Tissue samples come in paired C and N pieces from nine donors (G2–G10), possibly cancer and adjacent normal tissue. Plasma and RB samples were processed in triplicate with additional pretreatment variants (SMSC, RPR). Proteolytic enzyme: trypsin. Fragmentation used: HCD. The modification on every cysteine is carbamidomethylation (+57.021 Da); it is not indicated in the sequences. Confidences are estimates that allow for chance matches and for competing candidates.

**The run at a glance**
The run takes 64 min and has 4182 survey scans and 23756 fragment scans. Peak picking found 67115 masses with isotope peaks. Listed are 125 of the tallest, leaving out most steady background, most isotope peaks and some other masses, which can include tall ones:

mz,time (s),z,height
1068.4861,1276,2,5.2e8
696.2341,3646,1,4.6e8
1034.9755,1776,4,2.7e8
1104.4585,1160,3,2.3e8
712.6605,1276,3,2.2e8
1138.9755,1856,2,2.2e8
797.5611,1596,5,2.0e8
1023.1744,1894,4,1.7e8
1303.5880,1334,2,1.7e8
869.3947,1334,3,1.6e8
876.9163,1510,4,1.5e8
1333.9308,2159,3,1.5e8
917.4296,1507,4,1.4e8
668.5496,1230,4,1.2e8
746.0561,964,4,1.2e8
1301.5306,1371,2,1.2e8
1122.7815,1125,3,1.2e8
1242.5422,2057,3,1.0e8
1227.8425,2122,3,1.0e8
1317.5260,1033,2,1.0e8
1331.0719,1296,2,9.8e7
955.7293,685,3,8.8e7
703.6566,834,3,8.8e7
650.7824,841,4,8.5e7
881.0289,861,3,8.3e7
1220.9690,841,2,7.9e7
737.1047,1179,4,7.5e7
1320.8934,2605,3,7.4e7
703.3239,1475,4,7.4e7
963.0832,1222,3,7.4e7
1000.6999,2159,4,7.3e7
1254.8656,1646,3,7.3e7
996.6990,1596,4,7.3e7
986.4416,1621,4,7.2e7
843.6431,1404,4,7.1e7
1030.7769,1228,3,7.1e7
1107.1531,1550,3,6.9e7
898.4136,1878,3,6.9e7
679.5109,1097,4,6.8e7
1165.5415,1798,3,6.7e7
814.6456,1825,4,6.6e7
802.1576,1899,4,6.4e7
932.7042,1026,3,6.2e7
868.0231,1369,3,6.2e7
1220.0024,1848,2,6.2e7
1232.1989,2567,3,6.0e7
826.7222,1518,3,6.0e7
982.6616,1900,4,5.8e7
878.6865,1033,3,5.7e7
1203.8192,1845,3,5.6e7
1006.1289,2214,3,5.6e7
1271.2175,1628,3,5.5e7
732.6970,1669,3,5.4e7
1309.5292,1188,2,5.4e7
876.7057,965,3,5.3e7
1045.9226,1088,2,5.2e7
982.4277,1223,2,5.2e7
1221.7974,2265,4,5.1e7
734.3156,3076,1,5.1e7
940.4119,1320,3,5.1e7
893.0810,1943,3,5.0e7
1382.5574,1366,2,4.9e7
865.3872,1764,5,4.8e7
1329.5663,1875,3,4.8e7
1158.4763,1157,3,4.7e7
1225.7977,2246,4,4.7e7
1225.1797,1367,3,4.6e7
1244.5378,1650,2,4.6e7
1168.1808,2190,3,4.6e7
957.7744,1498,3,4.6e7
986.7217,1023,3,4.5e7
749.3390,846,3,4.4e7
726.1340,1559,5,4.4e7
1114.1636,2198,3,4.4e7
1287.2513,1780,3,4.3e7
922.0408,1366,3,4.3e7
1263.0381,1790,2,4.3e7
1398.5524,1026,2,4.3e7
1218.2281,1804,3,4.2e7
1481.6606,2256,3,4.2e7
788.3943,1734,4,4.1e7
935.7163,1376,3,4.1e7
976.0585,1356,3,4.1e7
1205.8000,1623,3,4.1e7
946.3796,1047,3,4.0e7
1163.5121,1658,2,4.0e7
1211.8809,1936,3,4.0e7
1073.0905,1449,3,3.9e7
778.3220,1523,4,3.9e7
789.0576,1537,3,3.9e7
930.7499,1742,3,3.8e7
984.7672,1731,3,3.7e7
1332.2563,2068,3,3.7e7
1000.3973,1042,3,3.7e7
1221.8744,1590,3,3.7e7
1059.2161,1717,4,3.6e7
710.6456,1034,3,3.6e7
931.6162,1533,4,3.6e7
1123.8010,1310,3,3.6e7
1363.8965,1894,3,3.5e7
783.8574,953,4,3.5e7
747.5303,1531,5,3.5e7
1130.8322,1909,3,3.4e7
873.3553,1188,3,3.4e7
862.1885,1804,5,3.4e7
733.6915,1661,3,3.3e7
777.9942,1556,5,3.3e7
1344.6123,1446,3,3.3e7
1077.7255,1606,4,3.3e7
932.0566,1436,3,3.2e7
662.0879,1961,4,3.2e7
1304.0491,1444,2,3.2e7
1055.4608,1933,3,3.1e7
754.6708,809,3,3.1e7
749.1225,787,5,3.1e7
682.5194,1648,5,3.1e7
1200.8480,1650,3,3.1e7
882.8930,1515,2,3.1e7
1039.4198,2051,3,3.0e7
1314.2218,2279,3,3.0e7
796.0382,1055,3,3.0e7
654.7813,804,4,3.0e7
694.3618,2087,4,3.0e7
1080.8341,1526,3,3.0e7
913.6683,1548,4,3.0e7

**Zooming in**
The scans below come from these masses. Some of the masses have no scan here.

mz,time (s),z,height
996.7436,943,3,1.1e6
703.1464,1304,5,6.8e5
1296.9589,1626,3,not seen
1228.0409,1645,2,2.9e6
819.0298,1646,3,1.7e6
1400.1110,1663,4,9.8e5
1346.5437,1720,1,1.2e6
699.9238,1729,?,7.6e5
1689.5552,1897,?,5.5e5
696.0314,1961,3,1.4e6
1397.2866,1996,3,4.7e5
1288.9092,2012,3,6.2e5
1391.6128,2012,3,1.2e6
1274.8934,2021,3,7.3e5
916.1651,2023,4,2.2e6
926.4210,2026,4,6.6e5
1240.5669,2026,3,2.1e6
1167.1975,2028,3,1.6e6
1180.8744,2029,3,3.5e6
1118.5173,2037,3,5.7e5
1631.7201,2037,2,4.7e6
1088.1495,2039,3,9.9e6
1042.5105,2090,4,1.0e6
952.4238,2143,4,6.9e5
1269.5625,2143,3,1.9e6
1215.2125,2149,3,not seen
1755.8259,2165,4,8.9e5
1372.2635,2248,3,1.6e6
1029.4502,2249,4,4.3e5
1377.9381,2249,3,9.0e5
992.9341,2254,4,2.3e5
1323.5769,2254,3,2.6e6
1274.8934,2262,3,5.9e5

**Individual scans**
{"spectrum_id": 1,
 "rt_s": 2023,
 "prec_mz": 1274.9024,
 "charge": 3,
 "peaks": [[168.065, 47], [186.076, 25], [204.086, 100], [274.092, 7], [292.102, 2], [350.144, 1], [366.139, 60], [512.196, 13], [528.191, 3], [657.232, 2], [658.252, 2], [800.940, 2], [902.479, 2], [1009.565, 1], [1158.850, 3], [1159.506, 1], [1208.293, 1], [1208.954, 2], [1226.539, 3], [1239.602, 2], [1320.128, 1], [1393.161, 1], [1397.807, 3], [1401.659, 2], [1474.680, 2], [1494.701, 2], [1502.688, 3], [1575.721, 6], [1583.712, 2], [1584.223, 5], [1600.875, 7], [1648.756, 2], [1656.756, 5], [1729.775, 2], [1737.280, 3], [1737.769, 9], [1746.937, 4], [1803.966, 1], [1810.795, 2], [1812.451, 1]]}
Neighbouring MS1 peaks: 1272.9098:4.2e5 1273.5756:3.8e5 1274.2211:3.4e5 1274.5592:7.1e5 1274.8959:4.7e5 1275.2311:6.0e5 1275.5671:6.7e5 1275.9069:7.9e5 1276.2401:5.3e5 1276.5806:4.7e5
Ion assignments: nothing assigned
Likeliest peptide: unidentified

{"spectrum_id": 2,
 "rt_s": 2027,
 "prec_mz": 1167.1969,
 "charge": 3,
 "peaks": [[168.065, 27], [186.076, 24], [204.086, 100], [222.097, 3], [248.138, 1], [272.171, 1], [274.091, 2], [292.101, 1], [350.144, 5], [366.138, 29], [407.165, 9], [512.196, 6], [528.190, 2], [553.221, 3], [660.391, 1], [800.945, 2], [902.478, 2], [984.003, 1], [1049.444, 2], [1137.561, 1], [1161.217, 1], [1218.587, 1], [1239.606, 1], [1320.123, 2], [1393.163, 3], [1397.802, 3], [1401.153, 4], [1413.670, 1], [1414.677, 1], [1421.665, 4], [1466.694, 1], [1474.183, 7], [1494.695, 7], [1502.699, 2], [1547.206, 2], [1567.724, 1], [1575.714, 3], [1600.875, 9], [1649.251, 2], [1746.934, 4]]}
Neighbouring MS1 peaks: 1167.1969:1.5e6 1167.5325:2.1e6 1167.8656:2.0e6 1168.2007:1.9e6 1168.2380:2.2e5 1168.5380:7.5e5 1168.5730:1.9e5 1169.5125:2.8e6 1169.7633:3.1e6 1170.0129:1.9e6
Ion assignments: nothing assigned
Likeliest peptide: unknown

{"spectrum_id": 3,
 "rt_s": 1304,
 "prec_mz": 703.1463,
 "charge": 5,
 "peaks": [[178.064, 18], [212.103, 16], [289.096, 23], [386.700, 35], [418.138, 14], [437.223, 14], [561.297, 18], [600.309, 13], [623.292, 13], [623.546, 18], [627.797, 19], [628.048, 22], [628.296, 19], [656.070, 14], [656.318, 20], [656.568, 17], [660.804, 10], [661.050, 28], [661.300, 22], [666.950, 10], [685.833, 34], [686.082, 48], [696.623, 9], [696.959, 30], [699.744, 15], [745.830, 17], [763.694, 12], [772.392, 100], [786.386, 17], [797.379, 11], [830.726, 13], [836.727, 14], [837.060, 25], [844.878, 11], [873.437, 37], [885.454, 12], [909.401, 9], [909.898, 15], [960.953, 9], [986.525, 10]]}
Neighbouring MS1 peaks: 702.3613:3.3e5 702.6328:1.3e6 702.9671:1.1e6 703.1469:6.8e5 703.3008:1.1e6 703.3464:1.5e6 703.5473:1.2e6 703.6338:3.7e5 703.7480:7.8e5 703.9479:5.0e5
Ion assignments:
561.297 y(5)
772.392 y(7) +PN
386.700 y(7)²⁺
873.437 y(8) +T
437.223 y(8)²⁺
986.525 y(9) +I
699.744 prec-NH3⁵⁺
Likeliest peptide: TPTSLHSHTSSTHHPEVTPTSTTTITPNPTSTR
Estimated probability: 0.60
Other possibilities: nothing close

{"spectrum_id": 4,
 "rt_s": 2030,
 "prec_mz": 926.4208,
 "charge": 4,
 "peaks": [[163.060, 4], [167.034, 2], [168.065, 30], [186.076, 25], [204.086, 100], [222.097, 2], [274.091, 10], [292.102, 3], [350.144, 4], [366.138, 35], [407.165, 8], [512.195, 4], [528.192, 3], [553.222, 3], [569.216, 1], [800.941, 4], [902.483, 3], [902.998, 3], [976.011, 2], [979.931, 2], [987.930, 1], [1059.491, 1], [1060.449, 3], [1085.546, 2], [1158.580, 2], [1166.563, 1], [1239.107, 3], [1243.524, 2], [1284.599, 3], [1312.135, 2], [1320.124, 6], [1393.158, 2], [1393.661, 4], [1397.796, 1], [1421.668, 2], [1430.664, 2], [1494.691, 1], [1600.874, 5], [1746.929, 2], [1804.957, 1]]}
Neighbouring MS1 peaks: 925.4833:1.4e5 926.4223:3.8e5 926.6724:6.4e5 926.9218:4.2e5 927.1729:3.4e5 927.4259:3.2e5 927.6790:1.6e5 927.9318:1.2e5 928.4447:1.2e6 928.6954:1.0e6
Ion assignments: nothing assigned
Likeliest peptide: unknown

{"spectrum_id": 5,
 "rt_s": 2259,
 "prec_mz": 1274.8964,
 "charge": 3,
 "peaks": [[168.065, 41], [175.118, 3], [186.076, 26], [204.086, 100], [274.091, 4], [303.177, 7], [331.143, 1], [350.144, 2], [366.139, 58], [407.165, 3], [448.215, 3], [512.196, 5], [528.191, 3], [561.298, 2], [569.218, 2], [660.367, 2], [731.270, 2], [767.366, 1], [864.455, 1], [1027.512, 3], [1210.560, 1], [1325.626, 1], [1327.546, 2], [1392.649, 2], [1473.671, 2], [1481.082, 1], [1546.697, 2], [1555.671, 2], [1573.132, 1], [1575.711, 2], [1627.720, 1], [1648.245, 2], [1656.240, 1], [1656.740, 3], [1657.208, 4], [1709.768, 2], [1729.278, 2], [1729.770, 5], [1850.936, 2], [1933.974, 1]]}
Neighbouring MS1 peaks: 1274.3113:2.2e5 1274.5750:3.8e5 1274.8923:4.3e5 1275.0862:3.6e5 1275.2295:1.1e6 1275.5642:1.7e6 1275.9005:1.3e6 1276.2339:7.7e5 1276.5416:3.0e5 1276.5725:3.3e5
Ion assignments:
175.118 y(1) +R
303.177 y(3) +GA
767.366 y(7)
331.143 b(3) +GLC
168.065 HexNAc-2H2O oxonium
186.076 HexNAc-H2O oxonium
204.086 HexNAc oxonium
366.139 HexHexNAc oxonium
512.196 HexHexNAcFuc oxonium
528.191 Hex2HexNAc oxonium
1027.512 Y1²⁺
1850.936 Y0
Likeliest peptide: GLCVLSVGAN[+1971.7189]LTTFDGAR
Estimated probability: 0.90
Other possibilities: nothing close

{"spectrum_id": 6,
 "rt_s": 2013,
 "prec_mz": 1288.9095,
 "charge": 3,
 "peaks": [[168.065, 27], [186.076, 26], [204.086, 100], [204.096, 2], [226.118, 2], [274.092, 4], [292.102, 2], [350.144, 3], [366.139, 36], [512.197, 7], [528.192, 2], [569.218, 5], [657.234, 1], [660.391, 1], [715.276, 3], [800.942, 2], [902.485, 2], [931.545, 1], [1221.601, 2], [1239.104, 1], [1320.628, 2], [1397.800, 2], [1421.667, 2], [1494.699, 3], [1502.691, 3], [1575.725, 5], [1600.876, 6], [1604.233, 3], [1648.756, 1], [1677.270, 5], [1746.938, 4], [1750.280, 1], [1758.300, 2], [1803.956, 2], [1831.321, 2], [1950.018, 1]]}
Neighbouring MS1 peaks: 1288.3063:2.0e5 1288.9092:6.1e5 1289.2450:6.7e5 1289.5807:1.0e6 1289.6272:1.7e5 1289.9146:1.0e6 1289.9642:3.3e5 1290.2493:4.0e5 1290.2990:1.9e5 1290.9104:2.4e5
Ion assignments: nothing assigned
Likeliest peptide: no reliable match

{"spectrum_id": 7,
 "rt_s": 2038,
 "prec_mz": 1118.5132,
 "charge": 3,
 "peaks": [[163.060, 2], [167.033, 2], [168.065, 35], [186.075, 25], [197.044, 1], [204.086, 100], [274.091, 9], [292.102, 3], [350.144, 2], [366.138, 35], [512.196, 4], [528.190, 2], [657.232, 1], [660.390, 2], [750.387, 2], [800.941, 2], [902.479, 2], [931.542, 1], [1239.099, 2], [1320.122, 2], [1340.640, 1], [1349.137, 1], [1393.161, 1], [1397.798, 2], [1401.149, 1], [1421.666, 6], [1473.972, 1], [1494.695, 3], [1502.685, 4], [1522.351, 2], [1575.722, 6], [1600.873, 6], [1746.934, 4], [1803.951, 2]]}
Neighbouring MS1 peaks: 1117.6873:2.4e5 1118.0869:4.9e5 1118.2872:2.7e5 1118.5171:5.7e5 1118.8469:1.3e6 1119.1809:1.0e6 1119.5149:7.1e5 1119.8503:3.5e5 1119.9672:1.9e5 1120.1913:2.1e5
Ion assignments: nothing assigned
Likeliest peptide: unidentified

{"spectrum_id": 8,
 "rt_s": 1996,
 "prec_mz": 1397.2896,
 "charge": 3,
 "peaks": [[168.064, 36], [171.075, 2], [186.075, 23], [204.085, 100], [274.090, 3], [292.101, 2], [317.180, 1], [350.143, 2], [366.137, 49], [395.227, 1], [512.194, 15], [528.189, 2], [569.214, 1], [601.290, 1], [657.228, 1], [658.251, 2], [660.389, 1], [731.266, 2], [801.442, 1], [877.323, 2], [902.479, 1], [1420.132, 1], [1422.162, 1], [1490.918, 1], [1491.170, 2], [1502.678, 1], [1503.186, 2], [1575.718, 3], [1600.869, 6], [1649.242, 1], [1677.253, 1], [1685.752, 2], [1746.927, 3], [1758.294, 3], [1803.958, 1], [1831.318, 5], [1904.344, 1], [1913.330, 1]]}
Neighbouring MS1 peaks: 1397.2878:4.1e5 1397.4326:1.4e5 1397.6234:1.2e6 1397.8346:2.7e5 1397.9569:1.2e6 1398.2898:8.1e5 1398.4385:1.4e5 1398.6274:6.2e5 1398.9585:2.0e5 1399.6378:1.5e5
Ion assignments: nothing assigned
Likeliest peptide: unassigned

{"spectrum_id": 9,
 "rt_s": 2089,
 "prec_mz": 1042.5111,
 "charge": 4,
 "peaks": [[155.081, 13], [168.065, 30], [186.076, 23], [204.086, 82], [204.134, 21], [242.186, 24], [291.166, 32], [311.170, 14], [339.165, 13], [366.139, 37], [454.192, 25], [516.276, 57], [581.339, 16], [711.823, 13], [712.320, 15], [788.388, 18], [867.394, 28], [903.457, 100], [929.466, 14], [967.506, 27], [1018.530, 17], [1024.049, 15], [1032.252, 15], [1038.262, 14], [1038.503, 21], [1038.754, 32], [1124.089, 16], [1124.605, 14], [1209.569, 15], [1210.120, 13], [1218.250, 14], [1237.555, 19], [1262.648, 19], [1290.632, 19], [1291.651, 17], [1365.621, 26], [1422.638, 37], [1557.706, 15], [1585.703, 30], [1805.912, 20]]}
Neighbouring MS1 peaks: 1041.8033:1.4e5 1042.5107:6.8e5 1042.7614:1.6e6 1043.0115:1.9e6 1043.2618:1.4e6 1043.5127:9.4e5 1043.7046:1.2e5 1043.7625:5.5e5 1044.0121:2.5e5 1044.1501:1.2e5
Ion assignments:
204.134 y(2) +GK
291.166 y(3) +S
516.276 y(6) +PGA
788.388 y(9) +SNA
1805.912 y(18)
903.457 y(18)²⁺
967.506 y(19)²⁺ +K
1024.049 y(20)²⁺ +L
1124.089 y(22)²⁺ +AE
1210.120 y(24)²⁺ +TA
1291.651 y(25)²⁺ +Y
339.165 b(3) +[-17.0265]-QNI
454.192 b(4) +D
867.394 b(8)
1237.555 b(11) +PCL
1365.621 b(12) +Q
1422.638 b(13) +G
711.823 b(13)²⁺
1585.703 b(14) +Y
311.170 a(3)
1209.569 a(11)
1557.706 a(14)
155.081 internal PG
242.186 internal LK
581.339 internal PVLDR
712.320 b(13)²⁺ M+1
Likeliest peptide: [-17.0265]-QNIDAGERPCLQGYYTAAELKPVLDRPPQDSNAPGASGK
Estimated probability: 0.90
Other possibilities: nothing close

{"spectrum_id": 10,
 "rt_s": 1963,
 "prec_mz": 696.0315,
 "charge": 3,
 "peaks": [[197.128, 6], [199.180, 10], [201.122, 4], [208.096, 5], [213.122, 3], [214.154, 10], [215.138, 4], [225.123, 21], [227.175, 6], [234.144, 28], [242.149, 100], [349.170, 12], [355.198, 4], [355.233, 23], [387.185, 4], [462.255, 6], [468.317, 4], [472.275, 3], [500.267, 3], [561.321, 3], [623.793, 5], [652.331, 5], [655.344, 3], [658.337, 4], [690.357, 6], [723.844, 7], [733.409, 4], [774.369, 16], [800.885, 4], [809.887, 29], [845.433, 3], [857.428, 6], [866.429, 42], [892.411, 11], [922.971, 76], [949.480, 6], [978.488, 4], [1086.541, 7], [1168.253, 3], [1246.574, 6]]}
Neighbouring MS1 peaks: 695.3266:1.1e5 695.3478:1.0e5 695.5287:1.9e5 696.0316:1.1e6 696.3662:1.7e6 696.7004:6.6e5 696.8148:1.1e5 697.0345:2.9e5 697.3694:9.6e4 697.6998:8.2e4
Ion assignments:
234.144 y(2) +SK
349.170 y(3) +D
462.255 y(4) +I
561.321 y(5) +V
733.409 y(7) +AT
949.480 y(9) +TD
1086.541 y(10) +H
1246.574 y(11) +C
623.793 y(11)²⁺
723.844 y(13)²⁺ +SL
774.369 y(14)²⁺ +T
809.887 y(15)²⁺ +A
866.429 y(16)²⁺ +I
922.971 y(17)²⁺ +I
658.337 y(18)³⁺ +Q
242.149 b(2) +IQ
355.233 b(3) +I
468.317 b(4) +I
800.885 y(15)-H2O²⁺
857.428 y(16)-H2O²⁺
978.488 y(18)-NH3²⁺
225.123 b(2)-NH3
214.154 a(2)
690.357 prec-NH3³⁺
199.180 internal II-CO
201.122 internal SL
227.175 internal II
387.185 internal DATV
Likeliest peptide: IQIIATSLCHTDATVIDSK
Estimated probability: 0.99
Other possibilities: nothing close

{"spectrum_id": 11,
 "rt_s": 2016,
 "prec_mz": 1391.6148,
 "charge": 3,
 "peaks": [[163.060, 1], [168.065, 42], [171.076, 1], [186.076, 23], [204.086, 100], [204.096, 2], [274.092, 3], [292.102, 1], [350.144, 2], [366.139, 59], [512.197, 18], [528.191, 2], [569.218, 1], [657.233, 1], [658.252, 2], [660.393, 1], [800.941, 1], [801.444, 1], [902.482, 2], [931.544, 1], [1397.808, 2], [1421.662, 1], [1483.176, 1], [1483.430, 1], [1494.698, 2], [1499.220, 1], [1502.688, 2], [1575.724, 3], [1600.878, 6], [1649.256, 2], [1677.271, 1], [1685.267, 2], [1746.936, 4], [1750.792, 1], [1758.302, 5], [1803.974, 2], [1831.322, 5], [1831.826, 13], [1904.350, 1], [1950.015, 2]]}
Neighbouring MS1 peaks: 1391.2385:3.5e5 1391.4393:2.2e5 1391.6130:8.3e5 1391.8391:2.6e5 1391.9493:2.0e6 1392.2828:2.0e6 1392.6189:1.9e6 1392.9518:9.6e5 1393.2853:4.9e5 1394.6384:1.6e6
Ion assignments: nothing assigned
Likeliest peptide: unknown

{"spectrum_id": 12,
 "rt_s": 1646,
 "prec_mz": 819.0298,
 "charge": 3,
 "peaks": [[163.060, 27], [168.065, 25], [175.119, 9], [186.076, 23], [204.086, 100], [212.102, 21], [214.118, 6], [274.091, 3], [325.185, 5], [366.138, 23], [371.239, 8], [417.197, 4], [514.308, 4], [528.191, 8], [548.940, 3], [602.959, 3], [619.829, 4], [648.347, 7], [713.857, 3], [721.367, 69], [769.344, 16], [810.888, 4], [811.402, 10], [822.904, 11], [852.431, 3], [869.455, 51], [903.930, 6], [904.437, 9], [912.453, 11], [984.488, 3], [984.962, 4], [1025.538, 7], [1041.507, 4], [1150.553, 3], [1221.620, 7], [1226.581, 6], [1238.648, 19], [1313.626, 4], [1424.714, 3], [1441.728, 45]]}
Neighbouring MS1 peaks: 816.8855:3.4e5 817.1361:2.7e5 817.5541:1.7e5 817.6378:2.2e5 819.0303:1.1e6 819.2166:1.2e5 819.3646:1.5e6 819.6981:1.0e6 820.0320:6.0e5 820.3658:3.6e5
Ion assignments:
175.119 y(1) +R
371.239 y(3) +PV
648.347 y(5) +NY
811.402 y(6) +Y
912.453 y(7) +T
1025.538 y(8) +I
214.118 b(2) +VN
168.065 HexNAc-2H2O oxonium
186.076 HexNAc-H2O oxonium
204.086 HexNAc oxonium
366.138 HexHexNAc oxonium
528.191 Hex2HexNAc oxonium
548.940 Y2³⁺
602.959 Y3³⁺
619.829 Y0²⁺
721.367 Y1²⁺
822.904 Y2²⁺
903.930 Y3²⁺
984.962 Y4²⁺
1238.648 Y0
1441.728 Y1
904.437 Y3²⁺ M+1
Likeliest peptide: VN[+1216.4229]ITYNYPVR
Estimated probability: 0.90
Other possibilities: nothing close

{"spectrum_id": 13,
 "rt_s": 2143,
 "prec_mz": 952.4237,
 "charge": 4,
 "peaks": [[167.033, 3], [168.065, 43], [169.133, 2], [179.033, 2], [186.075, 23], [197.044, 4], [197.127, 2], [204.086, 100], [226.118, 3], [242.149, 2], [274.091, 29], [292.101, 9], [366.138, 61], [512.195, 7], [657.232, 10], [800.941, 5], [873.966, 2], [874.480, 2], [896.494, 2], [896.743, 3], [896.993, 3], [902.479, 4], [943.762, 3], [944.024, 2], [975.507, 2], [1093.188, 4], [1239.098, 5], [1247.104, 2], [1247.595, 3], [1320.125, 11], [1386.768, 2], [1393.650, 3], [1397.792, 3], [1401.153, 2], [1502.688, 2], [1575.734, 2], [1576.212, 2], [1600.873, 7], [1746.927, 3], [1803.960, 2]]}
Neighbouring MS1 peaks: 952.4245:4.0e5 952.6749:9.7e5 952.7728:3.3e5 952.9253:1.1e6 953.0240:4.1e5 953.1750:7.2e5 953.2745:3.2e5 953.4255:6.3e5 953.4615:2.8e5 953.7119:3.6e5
Ion assignments: nothing assigned
Likeliest peptide: none found

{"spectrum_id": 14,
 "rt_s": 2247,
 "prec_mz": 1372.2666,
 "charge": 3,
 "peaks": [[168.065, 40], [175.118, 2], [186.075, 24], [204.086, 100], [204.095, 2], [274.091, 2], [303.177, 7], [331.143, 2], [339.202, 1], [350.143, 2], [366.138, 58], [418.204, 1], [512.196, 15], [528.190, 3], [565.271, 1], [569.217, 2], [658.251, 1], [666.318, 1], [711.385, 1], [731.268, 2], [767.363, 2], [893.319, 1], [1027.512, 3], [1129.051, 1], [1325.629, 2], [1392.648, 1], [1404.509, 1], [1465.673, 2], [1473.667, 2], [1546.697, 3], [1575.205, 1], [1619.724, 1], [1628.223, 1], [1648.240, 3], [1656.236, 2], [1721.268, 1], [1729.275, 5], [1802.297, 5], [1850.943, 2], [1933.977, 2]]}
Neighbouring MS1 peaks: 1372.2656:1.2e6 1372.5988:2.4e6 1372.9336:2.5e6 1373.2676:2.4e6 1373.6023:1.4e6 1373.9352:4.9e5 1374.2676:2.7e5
Ion assignments:
175.118 y(1) +R
303.177 y(3) +GA
418.204 y(4) +D
565.271 y(5) +F
666.318 y(6) +T
767.363 y(7) +T
331.143 b(3) +GLC
168.065 HexNAc-2H2O oxonium
186.075 HexNAc-H2O oxonium
204.086 HexNAc oxonium
366.138 HexHexNAc oxonium
512.196 HexHexNAcFuc oxonium
528.190 Hex2HexNAc oxonium
1027.512 Y1²⁺
1129.051 Y2²⁺
1850.943 Y0
Likeliest peptide: GLCVLSVGANLTTFDGAR carrying about 2264 Da of N-glycan of unsettled composition
Estimated probability: 0.90
Other possibilities: nothing close

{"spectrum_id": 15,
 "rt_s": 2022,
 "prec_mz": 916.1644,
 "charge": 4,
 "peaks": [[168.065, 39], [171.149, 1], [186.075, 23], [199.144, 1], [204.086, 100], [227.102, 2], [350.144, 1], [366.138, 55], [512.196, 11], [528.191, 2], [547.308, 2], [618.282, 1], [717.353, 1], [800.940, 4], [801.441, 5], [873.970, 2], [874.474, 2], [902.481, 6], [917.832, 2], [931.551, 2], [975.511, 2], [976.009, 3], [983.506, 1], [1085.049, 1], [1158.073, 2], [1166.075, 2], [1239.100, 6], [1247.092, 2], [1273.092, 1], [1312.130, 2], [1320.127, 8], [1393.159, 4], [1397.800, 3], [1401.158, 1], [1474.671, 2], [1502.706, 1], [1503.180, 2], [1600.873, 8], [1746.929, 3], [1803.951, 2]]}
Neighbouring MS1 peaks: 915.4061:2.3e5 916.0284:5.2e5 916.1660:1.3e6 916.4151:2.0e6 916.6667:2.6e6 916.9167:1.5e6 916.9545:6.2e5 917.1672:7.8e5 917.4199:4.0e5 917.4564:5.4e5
Ion assignments: nothing assigned
Likeliest peptide: unassigned

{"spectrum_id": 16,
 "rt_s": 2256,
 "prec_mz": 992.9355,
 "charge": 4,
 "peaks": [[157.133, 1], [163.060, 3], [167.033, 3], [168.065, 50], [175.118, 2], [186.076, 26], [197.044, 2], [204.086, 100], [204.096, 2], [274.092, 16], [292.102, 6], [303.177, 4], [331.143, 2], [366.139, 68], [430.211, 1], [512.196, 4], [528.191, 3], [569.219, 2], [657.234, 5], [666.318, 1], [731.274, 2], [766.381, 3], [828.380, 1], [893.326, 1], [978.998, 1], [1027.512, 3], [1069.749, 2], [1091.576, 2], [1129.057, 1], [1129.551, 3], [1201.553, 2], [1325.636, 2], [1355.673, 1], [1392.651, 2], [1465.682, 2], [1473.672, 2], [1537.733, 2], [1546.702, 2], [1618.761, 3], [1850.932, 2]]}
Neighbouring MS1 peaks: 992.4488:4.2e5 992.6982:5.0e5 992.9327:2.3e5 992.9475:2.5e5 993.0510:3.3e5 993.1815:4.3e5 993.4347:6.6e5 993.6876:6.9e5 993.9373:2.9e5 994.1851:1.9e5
Ion assignments:
175.118 y(1) +R
303.177 y(3) +GA
666.318 y(6) +TFD
331.143 b(3) +GLC
430.211 b(4) +V
168.065 HexNAc-2H2O oxonium
186.076 HexNAc-H2O oxonium
204.086 HexNAc oxonium
366.139 HexHexNAc oxonium
512.196 HexHexNAcFuc oxonium
528.191 Hex2HexNAc oxonium
1027.512 Y1²⁺
1129.057 Y2²⁺
1850.932 Y0
1129.551 Y2²⁺ M+1
Likeliest peptide: GLCVLSVGANLTTFDGAR with an N-glycan of about 2118 Da, composition not settled
Estimated probability: 0.90
Other possibilities: nothing close

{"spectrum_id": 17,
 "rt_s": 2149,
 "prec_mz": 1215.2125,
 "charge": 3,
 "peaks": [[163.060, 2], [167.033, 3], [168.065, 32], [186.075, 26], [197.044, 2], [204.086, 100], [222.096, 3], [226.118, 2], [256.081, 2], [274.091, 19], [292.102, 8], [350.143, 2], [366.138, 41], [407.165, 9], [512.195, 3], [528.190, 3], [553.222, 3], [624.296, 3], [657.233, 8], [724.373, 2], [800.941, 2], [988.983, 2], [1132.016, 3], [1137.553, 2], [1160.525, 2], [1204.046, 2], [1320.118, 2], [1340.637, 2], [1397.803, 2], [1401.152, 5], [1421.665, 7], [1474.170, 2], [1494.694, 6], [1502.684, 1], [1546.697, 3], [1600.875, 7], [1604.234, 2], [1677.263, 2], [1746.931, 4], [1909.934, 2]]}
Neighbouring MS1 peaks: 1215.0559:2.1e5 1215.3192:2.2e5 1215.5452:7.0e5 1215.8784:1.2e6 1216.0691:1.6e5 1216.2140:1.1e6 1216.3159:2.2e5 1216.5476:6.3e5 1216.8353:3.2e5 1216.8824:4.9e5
Ion assignments: nothing assigned
Likeliest peptide: unknown

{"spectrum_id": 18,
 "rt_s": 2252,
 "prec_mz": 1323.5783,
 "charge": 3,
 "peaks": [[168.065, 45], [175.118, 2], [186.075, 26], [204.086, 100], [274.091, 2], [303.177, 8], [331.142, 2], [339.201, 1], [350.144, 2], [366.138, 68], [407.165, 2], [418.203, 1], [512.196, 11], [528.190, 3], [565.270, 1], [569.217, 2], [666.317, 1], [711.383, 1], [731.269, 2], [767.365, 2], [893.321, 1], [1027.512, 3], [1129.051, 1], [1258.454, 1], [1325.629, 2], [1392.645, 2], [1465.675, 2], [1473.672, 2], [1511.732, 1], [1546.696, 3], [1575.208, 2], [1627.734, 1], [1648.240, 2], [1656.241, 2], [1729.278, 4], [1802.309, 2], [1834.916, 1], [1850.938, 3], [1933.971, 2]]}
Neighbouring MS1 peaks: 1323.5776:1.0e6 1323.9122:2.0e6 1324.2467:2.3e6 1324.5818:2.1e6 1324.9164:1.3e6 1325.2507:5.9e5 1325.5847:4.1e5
Ion assignments:
175.118 y(1) +R
303.177 y(3) +GA
418.203 y(4) +D
565.270 y(5) +F
666.317 y(6) +T
767.365 y(7) +T
331.142 b(3) +GLC
168.065 HexNAc-2H2O oxonium
186.075 HexNAc-H2O oxonium
204.086 HexNAc oxonium
366.138 HexHexNAc oxonium
512.196 HexHexNAcFuc oxonium
528.190 Hex2HexNAc oxonium
1027.512 Y1²⁺
1129.051 Y2²⁺
1850.938 Y0
Likeliest peptide: GLCVLSVGANLTTFDGAR with an N-glycan of about 2118 Da, composition not settled
Estimated probability: 0.90
Other possibilities: nothing close

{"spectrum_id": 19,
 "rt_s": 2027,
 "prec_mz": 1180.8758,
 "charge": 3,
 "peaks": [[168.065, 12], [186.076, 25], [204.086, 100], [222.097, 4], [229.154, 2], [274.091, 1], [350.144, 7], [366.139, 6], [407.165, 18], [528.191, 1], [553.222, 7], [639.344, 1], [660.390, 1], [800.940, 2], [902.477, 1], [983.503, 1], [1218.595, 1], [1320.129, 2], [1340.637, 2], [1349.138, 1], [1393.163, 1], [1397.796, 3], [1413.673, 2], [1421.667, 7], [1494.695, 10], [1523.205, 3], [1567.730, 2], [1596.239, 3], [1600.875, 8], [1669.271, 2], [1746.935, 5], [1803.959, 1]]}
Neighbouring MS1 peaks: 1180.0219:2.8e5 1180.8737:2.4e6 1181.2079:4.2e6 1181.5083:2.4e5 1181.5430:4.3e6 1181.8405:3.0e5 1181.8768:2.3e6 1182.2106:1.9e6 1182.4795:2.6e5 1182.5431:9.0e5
Ion assignments: nothing assigned
Likeliest peptide: unidentified

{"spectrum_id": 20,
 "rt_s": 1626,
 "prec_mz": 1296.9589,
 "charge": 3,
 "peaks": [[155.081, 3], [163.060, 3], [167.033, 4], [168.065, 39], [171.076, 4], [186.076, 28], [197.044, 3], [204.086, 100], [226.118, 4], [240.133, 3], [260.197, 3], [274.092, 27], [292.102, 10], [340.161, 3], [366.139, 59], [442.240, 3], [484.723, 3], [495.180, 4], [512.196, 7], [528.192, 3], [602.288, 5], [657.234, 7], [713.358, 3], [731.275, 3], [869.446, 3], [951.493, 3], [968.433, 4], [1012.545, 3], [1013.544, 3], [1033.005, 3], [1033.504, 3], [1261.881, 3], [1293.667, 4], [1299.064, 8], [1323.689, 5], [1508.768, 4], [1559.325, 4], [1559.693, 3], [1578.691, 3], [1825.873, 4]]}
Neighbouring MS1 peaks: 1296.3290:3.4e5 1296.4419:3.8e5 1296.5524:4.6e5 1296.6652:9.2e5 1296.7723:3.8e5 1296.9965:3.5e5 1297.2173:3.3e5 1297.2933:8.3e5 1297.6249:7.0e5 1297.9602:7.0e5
Ion assignments:
260.197 y(2) +LK
1012.545 y(9)
1323.689 y(12) +PVD
1825.873 y(17)
1033.005 y(20)²⁺ +PAA
1013.544 y(9) M+1
1033.504 y(20)²⁺ M+1
Likeliest peptide: GSSPQNTTTPKPSVEGQQPAAAAACEPVDHAQSESILK
Estimated probability: 0.60
Other possibilities: nothing close

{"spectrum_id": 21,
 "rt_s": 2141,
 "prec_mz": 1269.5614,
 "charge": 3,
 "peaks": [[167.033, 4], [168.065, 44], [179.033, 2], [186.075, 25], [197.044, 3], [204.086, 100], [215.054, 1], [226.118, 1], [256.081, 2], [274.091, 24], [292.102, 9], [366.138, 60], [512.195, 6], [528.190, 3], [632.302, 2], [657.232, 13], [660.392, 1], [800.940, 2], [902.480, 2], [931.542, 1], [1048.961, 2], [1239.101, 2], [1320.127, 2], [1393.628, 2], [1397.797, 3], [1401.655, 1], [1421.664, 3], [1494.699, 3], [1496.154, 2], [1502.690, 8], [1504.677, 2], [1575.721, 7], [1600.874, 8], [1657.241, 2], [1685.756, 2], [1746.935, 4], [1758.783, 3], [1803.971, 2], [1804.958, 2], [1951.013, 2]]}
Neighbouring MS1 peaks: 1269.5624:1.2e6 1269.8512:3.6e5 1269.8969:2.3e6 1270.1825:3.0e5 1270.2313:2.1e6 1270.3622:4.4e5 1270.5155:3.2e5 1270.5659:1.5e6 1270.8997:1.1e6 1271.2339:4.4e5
Ion assignments: nothing assigned
Likeliest peptide: unknown

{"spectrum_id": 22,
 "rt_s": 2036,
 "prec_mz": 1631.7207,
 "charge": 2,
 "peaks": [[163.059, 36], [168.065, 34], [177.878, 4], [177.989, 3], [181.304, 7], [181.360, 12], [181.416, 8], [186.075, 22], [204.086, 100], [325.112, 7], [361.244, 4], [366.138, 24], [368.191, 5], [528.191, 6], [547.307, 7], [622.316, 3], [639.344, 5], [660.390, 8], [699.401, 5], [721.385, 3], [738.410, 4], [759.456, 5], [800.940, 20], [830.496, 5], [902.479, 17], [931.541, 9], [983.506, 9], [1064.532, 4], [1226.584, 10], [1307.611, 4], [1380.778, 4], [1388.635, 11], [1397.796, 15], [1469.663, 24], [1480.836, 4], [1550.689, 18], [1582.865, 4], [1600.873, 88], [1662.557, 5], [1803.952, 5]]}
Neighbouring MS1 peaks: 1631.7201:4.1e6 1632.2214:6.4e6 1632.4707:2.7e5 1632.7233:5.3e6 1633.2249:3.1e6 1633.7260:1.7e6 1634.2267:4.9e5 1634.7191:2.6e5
Ion assignments:
361.244 y(3) +TLK
547.307 y(5) +GE
660.390 y(6) +L
759.456 y(7) +V
830.496 y(8) +A
931.541 y(9) +T
368.191 b(4)
639.344 b(7) +VTA
738.410 b(8) +V
622.316 b(7)-NH3
721.385 b(8)-NH3
168.065 HexNAc-2H2O oxonium
186.075 HexNAc-H2O oxonium
204.086 HexNAc oxonium
366.138 HexHexNAc oxonium
528.191 Hex2HexNAc oxonium
699.401 Y0²⁺
800.940 Y1²⁺
902.479 Y2²⁺
983.506 Y3²⁺
1064.532 Y4²⁺
1397.796 Y0
1600.873 Y1
1803.952 Y2
Likeliest peptide: VPGN[+1864.6342]VTAVLGETLK
Estimated probability: 0.90
Other possibilities: nothing close

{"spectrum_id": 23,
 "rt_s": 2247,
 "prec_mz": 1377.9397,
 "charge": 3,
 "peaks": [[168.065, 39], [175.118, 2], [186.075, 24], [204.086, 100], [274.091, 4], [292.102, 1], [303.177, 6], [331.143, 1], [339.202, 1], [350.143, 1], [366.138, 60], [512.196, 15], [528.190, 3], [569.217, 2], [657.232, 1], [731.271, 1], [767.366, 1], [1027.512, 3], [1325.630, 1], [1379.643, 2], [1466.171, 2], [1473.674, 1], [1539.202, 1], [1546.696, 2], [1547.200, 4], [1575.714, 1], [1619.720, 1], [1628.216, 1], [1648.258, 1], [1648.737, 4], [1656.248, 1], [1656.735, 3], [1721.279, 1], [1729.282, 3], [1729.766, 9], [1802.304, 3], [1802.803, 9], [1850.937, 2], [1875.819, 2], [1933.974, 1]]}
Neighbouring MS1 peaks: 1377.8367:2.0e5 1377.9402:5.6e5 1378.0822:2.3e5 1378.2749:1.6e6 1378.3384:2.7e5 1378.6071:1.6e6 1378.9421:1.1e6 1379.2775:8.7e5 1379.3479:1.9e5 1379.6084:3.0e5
Ion assignments:
175.118 y(1) +R
303.177 y(3) +GA
767.366 y(7)
331.143 b(3) +GLC
168.065 HexNAc-2H2O oxonium
186.075 HexNAc-H2O oxonium
204.086 HexNAc oxonium
366.138 HexHexNAc oxonium
512.196 HexHexNAcFuc oxonium
528.190 Hex2HexNAc oxonium
1027.512 Y1²⁺
1850.937 Y0
Likeliest peptide: GLCVLSVGANLTTFDGAR carrying about 2280 Da of N-glycan of unsettled composition, taking the precursor as the M+1 isotope peak
Estimated probability: 0.90
Other possibilities: nothing close

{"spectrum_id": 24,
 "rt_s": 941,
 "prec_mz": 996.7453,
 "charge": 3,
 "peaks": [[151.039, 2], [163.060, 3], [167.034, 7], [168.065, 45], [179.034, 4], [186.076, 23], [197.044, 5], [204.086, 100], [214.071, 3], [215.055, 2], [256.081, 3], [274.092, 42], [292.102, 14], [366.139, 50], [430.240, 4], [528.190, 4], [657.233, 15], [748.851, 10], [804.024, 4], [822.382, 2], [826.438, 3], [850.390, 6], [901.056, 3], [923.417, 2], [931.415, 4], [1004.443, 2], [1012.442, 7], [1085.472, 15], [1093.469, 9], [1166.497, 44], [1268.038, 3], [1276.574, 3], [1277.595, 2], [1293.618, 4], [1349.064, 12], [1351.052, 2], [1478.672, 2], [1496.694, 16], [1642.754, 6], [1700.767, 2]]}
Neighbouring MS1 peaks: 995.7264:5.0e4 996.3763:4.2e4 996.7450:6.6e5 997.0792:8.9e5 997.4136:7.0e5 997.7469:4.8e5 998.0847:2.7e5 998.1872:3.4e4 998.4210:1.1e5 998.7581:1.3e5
Ion assignments: nothing assigned
Likeliest peptide: not identified

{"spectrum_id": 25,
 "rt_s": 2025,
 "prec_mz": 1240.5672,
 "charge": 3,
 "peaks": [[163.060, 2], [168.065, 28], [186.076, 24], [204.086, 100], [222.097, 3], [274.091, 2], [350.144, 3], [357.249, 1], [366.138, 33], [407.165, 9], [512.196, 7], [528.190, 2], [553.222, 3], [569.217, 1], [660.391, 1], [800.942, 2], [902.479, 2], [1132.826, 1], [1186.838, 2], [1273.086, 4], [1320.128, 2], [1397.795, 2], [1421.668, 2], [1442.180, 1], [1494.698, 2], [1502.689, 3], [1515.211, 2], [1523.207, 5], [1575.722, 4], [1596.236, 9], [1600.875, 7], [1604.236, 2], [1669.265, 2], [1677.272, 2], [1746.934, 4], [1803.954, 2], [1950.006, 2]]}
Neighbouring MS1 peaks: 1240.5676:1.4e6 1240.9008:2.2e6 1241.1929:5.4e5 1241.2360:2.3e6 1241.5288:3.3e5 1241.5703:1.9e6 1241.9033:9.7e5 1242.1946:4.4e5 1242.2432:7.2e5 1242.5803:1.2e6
Ion assignments: nothing assigned
Likeliest peptide: not identified

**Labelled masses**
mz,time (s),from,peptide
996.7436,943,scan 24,unknown
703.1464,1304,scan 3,TPTSLHSHTSSTHHPEVTPTSTTTITPNPTSTR (uncertain)
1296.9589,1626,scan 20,GSSPQNTTTPKPSVEGQQPAAAAACEPVDHAQSESILK (uncertain)
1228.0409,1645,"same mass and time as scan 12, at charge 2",VN[+1216.4229]ITYNYPVR
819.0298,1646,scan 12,VN[+1216.4229]ITYNYPVR
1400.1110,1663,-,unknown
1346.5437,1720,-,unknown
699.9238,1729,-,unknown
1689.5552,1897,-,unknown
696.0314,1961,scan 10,IQIIATSLCHTDATVIDSK
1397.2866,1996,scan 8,unknown
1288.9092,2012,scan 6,unknown
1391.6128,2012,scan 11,unknown
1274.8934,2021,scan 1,unknown
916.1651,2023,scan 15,unknown
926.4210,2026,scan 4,unknown
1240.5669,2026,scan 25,unknown
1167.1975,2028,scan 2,unknown
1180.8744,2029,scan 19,unknown
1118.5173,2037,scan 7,unknown
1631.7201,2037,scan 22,VPGN[+1864.6342]VTAVLGETLK
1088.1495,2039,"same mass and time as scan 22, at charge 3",VPGN[+1864.6342]VTAVLGETLK
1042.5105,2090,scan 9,[-17.0265]-QNIDAGERPCLQGYYTAAELKPVLDRPPQDSNAPGASGK
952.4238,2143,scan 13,unknown
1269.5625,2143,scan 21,unknown
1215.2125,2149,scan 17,unknown
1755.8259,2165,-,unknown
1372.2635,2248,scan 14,GLCVLSVGANLTTFDGAR plus an N-glycan near 2264 Da; its composition is open
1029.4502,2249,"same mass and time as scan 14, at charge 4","GLCVLSVGANLTTFDGAR, glycosylated (about 2264 Da of glycan, composition uncertain)"
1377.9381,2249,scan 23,"GLCVLSVGANLTTFDGAR with an N-glycan of about 2280 Da, composition not settled, taking the precursor as the M+1 isotope peak"
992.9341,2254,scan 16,"GLCVLSVGANLTTFDGAR with an N-glycan of about 2118 Da, composition not settled"
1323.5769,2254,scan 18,GLCVLSVGANLTTFDGAR plus an N-glycan near 2118 Da; its composition is open
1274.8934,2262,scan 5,GLCVLSVGAN[+1971.7189]LTTFDGAR